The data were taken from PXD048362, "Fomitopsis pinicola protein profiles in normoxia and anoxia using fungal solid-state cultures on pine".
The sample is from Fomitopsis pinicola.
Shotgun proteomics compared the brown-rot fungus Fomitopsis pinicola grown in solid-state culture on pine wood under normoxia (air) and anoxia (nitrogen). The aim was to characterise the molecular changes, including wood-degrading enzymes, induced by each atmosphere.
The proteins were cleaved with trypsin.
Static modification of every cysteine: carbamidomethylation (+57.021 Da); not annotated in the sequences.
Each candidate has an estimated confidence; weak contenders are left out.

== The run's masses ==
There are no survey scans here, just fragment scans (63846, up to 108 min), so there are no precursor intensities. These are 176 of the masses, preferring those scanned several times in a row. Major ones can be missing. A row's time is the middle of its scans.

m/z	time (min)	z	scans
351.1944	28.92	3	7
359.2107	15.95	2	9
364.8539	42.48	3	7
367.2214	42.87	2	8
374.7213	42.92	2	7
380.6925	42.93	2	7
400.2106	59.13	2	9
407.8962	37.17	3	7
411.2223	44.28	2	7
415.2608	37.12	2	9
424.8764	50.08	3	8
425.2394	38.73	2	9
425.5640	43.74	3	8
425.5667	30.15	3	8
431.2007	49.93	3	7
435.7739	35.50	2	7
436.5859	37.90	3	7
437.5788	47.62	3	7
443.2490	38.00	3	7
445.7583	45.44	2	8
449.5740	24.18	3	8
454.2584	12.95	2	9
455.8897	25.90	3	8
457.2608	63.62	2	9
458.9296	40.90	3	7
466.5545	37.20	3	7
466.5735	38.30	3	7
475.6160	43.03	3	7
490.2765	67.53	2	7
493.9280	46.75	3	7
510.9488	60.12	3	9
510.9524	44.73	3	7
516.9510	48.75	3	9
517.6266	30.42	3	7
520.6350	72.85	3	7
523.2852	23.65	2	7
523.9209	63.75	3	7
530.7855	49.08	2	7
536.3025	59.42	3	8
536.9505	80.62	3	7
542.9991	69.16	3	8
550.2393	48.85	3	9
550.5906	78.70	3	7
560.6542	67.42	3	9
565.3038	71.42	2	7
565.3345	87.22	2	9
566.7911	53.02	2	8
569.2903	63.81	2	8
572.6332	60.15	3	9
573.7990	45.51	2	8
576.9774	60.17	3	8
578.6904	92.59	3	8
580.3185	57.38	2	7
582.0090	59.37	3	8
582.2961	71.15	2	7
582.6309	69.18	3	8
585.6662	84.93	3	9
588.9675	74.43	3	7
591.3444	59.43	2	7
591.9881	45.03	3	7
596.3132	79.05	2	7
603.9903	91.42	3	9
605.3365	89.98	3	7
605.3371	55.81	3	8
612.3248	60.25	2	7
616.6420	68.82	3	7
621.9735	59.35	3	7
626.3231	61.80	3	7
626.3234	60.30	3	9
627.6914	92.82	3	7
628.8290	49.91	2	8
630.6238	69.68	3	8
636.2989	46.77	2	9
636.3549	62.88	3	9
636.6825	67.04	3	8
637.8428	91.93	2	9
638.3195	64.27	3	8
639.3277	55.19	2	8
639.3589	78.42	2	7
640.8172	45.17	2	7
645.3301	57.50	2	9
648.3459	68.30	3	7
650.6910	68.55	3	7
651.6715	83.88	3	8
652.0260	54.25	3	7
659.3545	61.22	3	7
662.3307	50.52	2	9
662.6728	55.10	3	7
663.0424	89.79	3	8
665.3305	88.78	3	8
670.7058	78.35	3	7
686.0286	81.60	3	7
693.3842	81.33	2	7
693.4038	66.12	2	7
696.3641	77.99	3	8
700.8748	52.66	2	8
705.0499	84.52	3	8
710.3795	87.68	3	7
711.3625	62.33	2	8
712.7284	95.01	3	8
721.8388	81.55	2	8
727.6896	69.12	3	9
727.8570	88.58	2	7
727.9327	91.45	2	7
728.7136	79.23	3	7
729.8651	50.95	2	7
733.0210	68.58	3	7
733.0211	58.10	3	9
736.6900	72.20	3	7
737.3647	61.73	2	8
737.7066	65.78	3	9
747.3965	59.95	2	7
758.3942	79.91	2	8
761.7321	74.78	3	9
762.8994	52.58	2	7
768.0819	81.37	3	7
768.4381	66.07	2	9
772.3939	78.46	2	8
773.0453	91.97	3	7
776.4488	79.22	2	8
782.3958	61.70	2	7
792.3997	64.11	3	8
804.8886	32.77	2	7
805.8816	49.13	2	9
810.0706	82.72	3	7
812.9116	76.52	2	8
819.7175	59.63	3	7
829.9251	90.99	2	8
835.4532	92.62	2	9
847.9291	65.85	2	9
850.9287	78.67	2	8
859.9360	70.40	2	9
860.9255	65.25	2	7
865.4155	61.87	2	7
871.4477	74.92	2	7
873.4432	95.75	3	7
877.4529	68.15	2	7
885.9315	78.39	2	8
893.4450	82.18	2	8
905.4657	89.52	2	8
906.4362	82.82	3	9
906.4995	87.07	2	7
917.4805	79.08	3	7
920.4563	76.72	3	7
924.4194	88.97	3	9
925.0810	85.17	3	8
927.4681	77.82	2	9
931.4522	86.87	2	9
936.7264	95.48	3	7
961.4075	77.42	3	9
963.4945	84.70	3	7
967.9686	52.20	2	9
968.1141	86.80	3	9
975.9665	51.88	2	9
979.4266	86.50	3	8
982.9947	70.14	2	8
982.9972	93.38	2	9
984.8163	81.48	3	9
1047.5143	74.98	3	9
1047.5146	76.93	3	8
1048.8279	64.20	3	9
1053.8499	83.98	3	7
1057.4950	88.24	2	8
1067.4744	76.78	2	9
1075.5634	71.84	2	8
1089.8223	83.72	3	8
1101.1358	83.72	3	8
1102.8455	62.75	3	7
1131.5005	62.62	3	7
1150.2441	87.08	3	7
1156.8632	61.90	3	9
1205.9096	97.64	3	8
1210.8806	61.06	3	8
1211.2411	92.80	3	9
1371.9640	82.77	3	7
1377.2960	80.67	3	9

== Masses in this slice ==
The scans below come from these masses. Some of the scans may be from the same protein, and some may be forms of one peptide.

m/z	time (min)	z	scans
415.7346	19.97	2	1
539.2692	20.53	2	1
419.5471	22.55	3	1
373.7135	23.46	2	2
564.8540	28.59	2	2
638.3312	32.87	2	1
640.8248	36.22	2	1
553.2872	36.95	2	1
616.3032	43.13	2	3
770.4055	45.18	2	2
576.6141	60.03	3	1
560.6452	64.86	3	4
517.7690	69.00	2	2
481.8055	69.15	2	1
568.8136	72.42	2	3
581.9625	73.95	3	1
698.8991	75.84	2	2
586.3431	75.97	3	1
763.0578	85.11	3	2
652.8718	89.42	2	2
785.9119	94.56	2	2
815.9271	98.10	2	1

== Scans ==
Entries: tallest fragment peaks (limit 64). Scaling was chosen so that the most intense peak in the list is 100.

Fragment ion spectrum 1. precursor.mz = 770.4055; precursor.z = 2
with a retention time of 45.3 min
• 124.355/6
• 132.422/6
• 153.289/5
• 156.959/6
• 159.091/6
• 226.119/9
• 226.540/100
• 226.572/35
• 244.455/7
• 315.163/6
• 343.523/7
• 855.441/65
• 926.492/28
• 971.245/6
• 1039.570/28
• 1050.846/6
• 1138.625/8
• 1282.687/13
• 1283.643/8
Rank 1: WAGSVIAPQGAAAGGAR
Confidence: 0.90
Assignments: {"855.441": "y10", "926.492": "y11", "1039.570": "y12", "1138.625": "y13", "1282.687": "y15", "226.119": "internal-PQ", "159.091": "W immonium"}

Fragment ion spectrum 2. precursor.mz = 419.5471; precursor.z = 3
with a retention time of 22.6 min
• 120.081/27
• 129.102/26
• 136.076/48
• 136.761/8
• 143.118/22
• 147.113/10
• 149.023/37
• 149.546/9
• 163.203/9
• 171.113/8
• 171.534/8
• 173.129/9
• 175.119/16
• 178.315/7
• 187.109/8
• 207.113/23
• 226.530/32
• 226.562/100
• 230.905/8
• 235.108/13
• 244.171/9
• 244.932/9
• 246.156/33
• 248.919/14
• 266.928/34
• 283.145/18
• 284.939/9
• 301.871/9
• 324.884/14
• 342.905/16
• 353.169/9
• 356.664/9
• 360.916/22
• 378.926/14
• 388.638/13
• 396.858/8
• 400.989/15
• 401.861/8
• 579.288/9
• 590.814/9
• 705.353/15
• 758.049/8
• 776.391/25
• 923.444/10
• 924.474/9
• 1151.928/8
Rank 1: VAYFATDKDAR
Confidence: 0.99
Assignments: {"175.119": "y1", "246.156": "y2", "705.353": "y6", "776.391": "y7", "579.288": "y10(2+)", "171.113": "b2", "143.118": "a2", "120.081": "F immonium", "136.076": "Y immonium"}

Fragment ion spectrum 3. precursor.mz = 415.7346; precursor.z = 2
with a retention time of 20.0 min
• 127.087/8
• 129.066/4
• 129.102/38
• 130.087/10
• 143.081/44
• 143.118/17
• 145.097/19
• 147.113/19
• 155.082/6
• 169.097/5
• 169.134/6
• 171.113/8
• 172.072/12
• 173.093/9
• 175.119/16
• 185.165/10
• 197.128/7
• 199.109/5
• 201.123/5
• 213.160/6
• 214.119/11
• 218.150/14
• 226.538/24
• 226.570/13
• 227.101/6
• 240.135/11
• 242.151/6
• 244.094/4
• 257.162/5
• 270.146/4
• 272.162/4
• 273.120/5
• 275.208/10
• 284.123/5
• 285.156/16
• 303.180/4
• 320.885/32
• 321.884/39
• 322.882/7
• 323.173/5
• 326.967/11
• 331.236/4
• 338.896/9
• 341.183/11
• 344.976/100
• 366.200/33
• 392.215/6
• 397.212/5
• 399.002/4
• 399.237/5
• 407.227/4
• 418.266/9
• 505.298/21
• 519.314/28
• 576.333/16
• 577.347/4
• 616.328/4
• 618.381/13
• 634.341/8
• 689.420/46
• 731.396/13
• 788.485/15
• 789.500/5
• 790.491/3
Rank 1: VPELGTSK
Confidence: 0.98
Assignments: {"147.113": "y1", "392.215": "y4", "505.298": "y5", "634.341": "y6", "731.396": "y7", "366.200": "y7(2+)", "197.128": "b2", "129.102": "y1-H2O", "130.087": "y1-NH3", "616.328": "y6-H2O", "169.134": "a2"}
Likely co-fragmented peptide: AAAVTSLAK [z=2] - b2 143.081, b3 214.119, y2 218.150, y3 331.236, y4 418.266, y5 519.314, y6 618.381, y7 689.420

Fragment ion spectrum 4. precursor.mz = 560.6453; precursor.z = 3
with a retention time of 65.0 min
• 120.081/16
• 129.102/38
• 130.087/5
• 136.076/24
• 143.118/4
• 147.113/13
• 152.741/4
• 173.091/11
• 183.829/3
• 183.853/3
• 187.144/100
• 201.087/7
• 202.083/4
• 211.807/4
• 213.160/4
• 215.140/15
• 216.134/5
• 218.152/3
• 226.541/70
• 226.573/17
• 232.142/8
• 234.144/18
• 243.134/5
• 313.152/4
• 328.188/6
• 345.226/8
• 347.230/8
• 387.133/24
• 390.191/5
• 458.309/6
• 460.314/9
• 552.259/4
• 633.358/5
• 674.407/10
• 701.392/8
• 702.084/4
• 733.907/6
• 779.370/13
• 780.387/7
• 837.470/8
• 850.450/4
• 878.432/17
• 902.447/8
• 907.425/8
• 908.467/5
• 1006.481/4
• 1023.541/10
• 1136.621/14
Rank 1: TLNSKLDAYDVLLSK
Confidence: 0.99
Assignments: {"147.113": "y1", "234.144": "y2", "347.230": "y3", "460.314": "y4", "674.407": "y6", "837.470": "y7", "1023.541": "y9", "1136.621": "y10", "215.140": "b2", "129.102": "y1-H2O", "130.087": "y1-NH3", "216.134": "y2-H2O", "187.144": "a2", "202.083": "internal-NS", "213.160": "internal-VL", "328.188": "internal-DVL", "136.076": "Y immonium"}

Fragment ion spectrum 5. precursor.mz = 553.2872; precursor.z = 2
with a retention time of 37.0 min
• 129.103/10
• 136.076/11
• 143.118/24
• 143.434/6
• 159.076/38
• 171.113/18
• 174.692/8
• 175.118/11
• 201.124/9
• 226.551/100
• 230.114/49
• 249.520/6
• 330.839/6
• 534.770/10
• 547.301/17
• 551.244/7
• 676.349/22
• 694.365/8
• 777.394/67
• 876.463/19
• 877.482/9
Rank 1: TGAVTELVCR
Confidence: 0.99
Assignments: {"175.118": "y1", "547.301": "y4", "676.349": "y5", "777.394": "y6", "876.463": "y7", "159.076": "b2", "230.114": "b3", "143.118": "internal-AV-CO", "171.113": "internal-AV", "201.124": "internal-VT"}

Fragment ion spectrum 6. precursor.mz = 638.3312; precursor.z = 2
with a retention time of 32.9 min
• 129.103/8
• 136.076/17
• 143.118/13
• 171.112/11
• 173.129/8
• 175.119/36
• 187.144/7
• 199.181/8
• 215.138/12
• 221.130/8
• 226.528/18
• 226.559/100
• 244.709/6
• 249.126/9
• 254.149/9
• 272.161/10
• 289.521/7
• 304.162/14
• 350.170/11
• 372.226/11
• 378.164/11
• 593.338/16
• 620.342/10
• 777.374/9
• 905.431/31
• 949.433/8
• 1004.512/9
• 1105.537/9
Rank 1: AVTVGASTLGDER
Confidence: 0.99
Assignments: {"175.119": "y1", "304.162": "y2", "777.374": "y7", "905.431": "y9", "1004.512": "y10", "1105.537": "y11", "171.112": "b2", "272.161": "b3", "254.149": "b3-H2O", "143.118": "a2"}

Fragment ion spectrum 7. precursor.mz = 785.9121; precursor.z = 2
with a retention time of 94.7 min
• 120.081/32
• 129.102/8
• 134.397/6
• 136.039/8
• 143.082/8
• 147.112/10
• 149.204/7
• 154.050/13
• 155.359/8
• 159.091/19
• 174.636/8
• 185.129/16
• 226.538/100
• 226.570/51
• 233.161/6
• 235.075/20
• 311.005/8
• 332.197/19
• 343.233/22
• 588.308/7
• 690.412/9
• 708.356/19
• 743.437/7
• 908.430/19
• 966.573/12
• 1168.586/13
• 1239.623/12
Rank 1: unassigned

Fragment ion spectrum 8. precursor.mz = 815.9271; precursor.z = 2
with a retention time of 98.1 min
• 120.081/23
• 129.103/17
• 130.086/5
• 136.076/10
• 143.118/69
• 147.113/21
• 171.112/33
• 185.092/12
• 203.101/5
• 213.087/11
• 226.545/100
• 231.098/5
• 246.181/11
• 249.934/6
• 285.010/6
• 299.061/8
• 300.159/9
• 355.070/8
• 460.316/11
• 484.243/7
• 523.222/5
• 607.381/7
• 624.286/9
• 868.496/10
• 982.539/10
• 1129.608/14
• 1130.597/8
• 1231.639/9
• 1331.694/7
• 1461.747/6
Rank 1: GIETTFNNFFTLVK
Confidence: 0.99
Assignments: {"147.113": "y1", "246.181": "y2", "460.316": "y4", "607.381": "y5", "868.496": "y7", "982.539": "y8", "1129.608": "y9", "1331.694": "y11", "171.112": "b2", "300.159": "b3", "129.103": "y1-H2O", "130.086": "y1-NH3", "484.243": "b5-H2O", "143.118": "a2", "185.092": "internal-TT-H2O", "203.101": "internal-TT", "213.087": "internal-ET-H2O", "231.098": "internal-ET", "120.081": "F immonium"}

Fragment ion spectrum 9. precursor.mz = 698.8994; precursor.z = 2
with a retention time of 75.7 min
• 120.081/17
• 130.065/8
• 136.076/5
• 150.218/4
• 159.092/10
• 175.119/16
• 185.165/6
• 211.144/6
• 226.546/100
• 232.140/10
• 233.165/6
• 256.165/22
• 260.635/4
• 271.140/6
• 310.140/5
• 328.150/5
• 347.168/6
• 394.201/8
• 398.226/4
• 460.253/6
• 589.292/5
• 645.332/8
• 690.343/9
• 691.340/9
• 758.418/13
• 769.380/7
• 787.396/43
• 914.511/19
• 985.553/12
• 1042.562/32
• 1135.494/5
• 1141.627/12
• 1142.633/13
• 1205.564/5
Rank 1: AAIVGAGVLNALDGR
Confidence: 0.99
Assignments: {"175.119": "y1", "232.140": "y2", "347.168": "y3", "460.253": "y4", "645.332": "y6", "758.418": "y7", "914.511": "y9", "985.553": "y10", "1042.562": "y11", "1141.627": "y12", "256.165": "b3", "1142.633": "y12+i"}

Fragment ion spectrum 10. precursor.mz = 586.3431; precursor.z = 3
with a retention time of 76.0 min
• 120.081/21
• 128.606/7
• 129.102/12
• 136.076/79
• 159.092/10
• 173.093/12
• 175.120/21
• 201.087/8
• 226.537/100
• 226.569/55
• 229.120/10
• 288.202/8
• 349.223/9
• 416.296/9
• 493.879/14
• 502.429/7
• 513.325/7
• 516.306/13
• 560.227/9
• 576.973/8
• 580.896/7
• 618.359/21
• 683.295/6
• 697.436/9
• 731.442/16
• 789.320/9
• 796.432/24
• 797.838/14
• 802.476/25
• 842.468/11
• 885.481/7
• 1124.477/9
Rank 1: AETALKDILALSDKLR
Confidence: 0.99
Assignments: {"175.120": "y1", "288.202": "y2", "416.296": "y3", "618.359": "y5", "731.442": "y6", "802.476": "y7", "201.087": "b2", "842.468": "b8", "173.093": "a2"}

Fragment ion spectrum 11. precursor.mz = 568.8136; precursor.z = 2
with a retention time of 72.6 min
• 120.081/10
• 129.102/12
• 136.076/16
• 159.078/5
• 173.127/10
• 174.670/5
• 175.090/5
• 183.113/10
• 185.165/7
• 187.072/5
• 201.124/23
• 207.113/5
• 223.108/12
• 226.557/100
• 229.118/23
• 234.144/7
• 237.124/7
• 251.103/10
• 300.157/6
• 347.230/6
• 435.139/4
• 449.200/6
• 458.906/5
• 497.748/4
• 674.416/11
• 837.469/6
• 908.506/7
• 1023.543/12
Compared with scan 4, the neutral mass is about 543.30 Da lighter. The peaks in common include that scan's y2, y3, y6, y7 and y9.
Rank 1: LDAYDVLLSK
Confidence: 0.99
Assignments: {"234.144": "y2", "347.230": "y3", "674.416": "y6", "837.469": "y7", "908.506": "y8", "1023.543": "y9", "229.118": "b2", "300.157": "b3", "129.102": "y1-H2O", "201.124": "a2", "449.200": "internal-AYDV", "136.076": "Y immonium"}

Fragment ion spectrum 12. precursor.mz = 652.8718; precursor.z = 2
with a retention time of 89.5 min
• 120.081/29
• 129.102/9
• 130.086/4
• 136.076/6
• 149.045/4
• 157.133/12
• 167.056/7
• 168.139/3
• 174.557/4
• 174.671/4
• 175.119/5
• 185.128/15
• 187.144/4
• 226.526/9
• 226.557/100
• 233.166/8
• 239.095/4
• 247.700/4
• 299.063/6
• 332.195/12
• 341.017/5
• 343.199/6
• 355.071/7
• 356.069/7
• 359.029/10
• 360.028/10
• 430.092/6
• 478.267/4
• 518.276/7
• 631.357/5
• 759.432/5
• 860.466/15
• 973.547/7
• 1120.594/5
Rank 1: LAFLTQLWNAK
Confidence: 0.99
Assignments: {"518.276": "y4", "631.357": "y5", "860.466": "y7", "1120.594": "y9", "185.128": "b2", "332.195": "b3", "973.547": "b8", "129.102": "y1-H2O", "130.086": "y1-NH3", "478.267": "y8-H2O(2+)", "157.133": "a2", "343.199": "internal-LTQ", "120.081": "F immonium"}

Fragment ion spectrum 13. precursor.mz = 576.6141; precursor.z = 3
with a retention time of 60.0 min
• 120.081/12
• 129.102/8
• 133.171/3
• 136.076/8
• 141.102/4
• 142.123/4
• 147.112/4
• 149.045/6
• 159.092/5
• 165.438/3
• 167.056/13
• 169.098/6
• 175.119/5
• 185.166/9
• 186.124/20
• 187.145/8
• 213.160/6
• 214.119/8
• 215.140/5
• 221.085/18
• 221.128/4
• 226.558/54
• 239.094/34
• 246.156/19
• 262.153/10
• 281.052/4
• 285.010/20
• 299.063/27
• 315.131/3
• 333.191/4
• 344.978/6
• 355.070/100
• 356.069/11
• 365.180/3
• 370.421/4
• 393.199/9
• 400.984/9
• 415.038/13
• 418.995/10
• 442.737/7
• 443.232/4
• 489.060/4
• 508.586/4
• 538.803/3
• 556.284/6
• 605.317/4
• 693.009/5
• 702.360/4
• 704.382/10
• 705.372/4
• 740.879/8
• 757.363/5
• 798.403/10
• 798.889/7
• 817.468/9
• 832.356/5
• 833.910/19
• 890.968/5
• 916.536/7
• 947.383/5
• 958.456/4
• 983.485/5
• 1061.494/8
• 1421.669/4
Rank 1: LTFGTFTKYEYDSR
Confidence: 0.90
Assignments: {"175.119": "y1", "262.153": "y2", "832.356": "y6", "1061.494": "y8", "757.363": "y12(2+)", "215.140": "b2", "798.889": "y13-H2O(2+)", "187.145": "a2", "120.081": "F immonium", "136.076": "Y immonium"}

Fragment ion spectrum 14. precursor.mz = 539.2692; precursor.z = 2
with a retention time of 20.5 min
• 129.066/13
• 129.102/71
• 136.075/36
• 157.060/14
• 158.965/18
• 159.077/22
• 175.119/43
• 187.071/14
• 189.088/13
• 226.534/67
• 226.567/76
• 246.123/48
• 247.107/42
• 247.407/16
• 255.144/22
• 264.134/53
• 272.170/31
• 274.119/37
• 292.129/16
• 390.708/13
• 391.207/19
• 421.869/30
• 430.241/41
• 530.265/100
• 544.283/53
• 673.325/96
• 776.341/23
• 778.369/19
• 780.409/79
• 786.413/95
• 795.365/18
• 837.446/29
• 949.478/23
Rank 1: QYLENSAPR
Confidence: 0.99
Assignments: {"175.119": "y1", "272.170": "y2", "430.241": "y4", "544.283": "y5", "673.325": "y6", "786.413": "y7", "949.478": "y8", "292.129": "b2", "255.144": "y2-NH3", "274.119": "b2-H2O", "264.134": "a2", "530.265": "p-H2O(2+)", "159.077": "internal-SA", "136.075": "Y immonium"}

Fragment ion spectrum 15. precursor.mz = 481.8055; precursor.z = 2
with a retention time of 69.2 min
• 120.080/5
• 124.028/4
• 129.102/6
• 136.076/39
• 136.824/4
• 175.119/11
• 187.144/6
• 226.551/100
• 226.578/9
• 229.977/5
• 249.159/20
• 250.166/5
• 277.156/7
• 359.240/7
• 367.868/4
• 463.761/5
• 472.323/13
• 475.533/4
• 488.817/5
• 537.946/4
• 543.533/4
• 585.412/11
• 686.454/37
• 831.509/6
Rank 1: LYTLIALR
Confidence: 0.99
Assignments: {"175.119": "y1", "359.240": "y3", "472.323": "y4", "585.412": "y5", "686.454": "y6", "277.156": "b2", "831.509": "y7-H2O", "249.159": "a2", "136.076": "Y immonium"}

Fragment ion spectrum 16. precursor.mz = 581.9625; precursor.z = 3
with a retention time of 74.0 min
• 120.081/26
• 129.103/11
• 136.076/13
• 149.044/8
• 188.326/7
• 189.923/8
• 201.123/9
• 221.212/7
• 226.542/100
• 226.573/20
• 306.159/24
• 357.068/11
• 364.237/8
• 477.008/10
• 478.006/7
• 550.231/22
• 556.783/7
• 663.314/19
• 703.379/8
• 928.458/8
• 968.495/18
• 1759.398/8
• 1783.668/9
Rank 1: LIHPSTGFDIIEDMR
Confidence: 0.90
Assignments: {"306.159": "y2", "550.231": "y4", "663.314": "y5", "364.237": "b3", "968.495": "b9", "120.081": "F immonium"}

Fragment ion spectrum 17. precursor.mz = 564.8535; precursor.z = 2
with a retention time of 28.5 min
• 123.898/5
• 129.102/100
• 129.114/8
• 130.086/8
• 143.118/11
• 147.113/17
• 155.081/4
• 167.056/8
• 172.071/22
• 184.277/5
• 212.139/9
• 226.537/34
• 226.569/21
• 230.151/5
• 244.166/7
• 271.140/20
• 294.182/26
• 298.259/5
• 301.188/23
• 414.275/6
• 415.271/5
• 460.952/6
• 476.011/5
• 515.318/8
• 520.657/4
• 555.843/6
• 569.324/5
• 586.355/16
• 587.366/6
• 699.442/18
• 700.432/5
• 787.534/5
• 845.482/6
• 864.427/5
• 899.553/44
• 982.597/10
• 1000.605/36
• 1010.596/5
Rank 1: KTSIIATIGPK
Confidence: 0.99
Assignments: {"147.113": "y1", "244.166": "y2", "301.188": "y3", "414.275": "y4", "515.318": "y5", "586.355": "y6", "699.442": "y7", "899.553": "y9", "1000.605": "y10", "230.151": "b2", "982.597": "b10", "129.102": "y1-H2O", "130.086": "y1-NH3", "569.324": "y6-NH3", "212.139": "b2-H2O", "555.843": "p-H2O(2+)", "155.081": "internal-GP"}

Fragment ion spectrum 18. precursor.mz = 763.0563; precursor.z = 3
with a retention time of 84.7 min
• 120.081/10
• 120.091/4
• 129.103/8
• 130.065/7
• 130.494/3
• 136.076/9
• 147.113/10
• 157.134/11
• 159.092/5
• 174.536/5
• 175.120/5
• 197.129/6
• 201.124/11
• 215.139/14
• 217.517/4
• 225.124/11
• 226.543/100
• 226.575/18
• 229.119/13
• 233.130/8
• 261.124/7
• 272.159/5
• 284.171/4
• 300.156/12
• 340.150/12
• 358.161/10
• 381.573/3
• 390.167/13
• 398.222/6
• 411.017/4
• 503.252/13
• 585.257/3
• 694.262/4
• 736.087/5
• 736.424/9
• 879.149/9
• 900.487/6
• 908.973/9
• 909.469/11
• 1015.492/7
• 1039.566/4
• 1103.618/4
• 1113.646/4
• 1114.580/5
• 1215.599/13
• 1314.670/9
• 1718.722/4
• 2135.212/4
Rank 1: ELDIPYELVTVDMLKDEHK
Confidence: 0.90
Assignments: {"147.113": "y1", "284.171": "y2", "1015.492": "y8", "1215.599": "y10", "1314.670": "y11", "908.973": "y15(2+)", "358.161": "b3", "129.103": "y1-H2O", "225.124": "b2-H2O", "340.150": "b3-H2O", "215.139": "a2", "390.167": "internal-PYE", "503.252": "internal-IPYE", "136.076": "Y immonium", "909.469": "y15(2+)+i"}

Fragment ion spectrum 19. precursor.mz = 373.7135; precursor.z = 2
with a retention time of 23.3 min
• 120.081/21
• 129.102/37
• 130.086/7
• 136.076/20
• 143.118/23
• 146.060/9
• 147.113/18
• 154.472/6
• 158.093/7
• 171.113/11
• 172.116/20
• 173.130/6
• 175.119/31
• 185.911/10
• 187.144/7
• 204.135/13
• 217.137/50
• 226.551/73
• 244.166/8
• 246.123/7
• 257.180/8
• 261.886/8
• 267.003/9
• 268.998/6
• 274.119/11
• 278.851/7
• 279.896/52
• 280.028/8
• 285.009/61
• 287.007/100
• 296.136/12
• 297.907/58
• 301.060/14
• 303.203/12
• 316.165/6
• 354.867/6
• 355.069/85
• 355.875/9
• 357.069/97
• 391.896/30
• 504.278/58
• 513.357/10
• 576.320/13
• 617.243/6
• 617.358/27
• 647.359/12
Rank 1: VASWVGK
Confidence: 0.90
Assignments: {"147.113": "y1", "204.135": "y2", "303.203": "y3", "576.320": "y5", "647.359": "y6", "171.113": "b2", "129.102": "y1-H2O", "130.086": "y1-NH3", "143.118": "a2"}

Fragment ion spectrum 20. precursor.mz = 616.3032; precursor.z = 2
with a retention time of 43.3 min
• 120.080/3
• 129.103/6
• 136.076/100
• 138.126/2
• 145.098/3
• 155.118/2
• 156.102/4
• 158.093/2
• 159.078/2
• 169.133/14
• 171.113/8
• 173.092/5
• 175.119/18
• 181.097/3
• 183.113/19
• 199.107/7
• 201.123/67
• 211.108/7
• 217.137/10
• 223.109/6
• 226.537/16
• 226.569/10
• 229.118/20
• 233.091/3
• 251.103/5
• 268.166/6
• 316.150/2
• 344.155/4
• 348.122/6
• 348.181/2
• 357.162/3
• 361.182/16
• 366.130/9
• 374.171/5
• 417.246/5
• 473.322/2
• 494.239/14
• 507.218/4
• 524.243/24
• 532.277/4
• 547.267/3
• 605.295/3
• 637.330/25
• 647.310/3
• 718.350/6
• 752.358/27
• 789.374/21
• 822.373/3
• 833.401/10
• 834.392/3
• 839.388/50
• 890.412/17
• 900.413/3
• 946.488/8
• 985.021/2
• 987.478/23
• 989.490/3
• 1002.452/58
Rank 1: LMPTAADDLER
Confidence: 0.99
Assignments: {"175.119": "y1", "417.246": "y3", "532.277": "y4", "647.310": "y5", "718.350": "y6", "789.374": "y7", "890.412": "y8", "987.478": "y9", "494.239": "y9(2+)", "158.093": "y1-NH3", "217.137": "a2"}
Likely co-fragmented peptide: EVYSDLYGER [z=2] - b2 229.118, y3 361.182, y4 524.243, y5 637.330, y6 752.358, y7 839.388, y8 1002.452

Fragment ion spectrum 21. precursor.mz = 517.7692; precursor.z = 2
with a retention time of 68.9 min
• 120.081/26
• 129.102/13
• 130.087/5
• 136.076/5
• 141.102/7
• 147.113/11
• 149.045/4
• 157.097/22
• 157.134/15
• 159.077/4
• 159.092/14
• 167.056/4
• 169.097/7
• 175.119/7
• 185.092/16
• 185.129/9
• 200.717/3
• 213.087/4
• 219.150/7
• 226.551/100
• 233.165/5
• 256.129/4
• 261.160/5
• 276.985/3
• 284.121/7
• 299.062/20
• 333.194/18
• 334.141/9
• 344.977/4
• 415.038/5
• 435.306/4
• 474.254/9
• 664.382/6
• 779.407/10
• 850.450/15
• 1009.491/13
Rank 1: SPADFALWK
Confidence: 0.99
Assignments: {"147.113": "y1", "333.194": "y2", "664.382": "y5", "779.407": "y6", "850.450": "y7", "474.254": "y8(2+)", "185.092": "b2", "256.129": "b3", "129.102": "y1-H2O", "130.087": "y1-NH3", "157.097": "a2", "334.141": "internal-ADF", "120.081": "F immonium", "159.092": "W immonium"}

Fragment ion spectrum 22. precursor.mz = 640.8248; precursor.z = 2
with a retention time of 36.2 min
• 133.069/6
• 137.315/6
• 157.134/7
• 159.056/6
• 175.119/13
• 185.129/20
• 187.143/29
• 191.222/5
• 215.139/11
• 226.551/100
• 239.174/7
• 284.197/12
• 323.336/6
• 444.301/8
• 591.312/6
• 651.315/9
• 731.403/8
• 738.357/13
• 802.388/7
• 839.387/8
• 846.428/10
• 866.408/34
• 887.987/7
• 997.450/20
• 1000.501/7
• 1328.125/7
Rank 1: IAVMGASGGGYAAR
Confidence: 0.90
Assignments: {"175.119": "y1", "651.315": "y7", "738.357": "y8", "866.408": "y10", "997.450": "y11", "185.129": "b2", "284.197": "b3", "157.134": "a2"}

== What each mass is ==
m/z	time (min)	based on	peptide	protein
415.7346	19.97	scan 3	VPELGTSK	glutamine--tRNA ligase (S8FQS4)
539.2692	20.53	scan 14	QYLENSAPR	glutamine--tRNA ligase (S8FQS4)
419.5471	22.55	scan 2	VAYFATDKDAR	glutamine--tRNA ligase (S8FQS4)
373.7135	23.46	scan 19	VASWVGK	cysteine--tRNA ligase (S8FU15)
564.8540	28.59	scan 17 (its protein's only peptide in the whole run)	KTSIIATIGPK	Pyruvate kinase (A0A165UMB0) (rests on one peptide)
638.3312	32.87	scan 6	AVTVGASTLGDER	Peptidase S8/S53 domain-containing protein (S8EBS2)
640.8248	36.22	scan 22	IAVMGASGGGYAAR	Uncharacterized protein (S8F1T7)
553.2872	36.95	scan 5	TGAVTELVCR	glutamine--tRNA ligase (S8FQS4)
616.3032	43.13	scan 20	LMPTAADDLER	glutathione transferase (S8F5Q1)
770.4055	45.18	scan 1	WAGSVIAPQGAAAGGAR	Endoplasmic reticulum protein (S8FBZ7)
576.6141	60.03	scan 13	LTFGTFTKYEYDSR	Peptidase S8/S53 domain-containing protein (S8EBS2)
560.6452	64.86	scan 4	TLNSKLDAYDVLLSK	glutathione transferase (S8F5Q1)
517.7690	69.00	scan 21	SPADFALWK	cysteine--tRNA ligase (S8FU15)
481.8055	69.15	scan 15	LYTLIALR	glutamine--tRNA ligase (S8FQS4)
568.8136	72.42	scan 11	LDAYDVLLSK	glutathione transferase (S8F5Q1)
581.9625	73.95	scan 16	LIHPSTGFDIIEDMR	Uncharacterized protein (S8F1T7)
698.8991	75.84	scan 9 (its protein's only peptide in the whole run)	AAIVGAGVLNALDGR	Lysophospholipase (S8FBG6) (rests on one peptide)
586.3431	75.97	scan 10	AETALKDILALSDKLR	cysteine--tRNA ligase (S8FU15)
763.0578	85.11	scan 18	ELDIPYELVTVDMLKDEHK	glutathione transferase (S8F5Q1)
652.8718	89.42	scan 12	LAFLTQLWNAK	cysteine--tRNA ligase (S8FU15)
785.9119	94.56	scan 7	unknown	-
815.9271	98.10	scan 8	GIETTFNNFFTLVK	cysteine--tRNA ligase (S8FU15)

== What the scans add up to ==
- Scans 2, 3, 5, 14 and 15: 5 peptides of glutamine--tRNA ligase (FOMPIDRAFT_1115624, S8FQS4, Fomitopsis schrenkii). These scans cover residues 516-523, 559-567, 598-605, 656-665 and 793-803 of its 839 residues.
- Scans 4, 11, 18 and 20: 4 peptides of glutathione transferase (FOMPIDRAFT_58726, S8F5Q1, Fomitopsis schrenkii). These scans cover residues 23-41, 86-96 and 143-157 of its 216 residues.
- Scans 6 and 13: 2 peptides of Peptidase S8/S53 domain-containing protein (FOMPIDRAFT_1022793, S8EBS2, Fomitopsis schrenkii). These scans cover residues 164-177 and 341-353 of its 507 residues.
- Scans 8, 10, 12, 19 and 21: 5 peptides of cysteine--tRNA ligase (FOMPIDRAFT_1113207, S8FU15, Fomitopsis schrenkii). These scans cover residues 335-343, 450-460, 474-487, 566-572 and 628-643 of its 777 residues.
- Scans 16 and 22: 2 peptides of Uncharacterized protein (FOMPIDRAFT_1056392, S8F1T7, Fomitopsis schrenkii). These scans cover residues 69-83 and 110-123 of its 327 residues.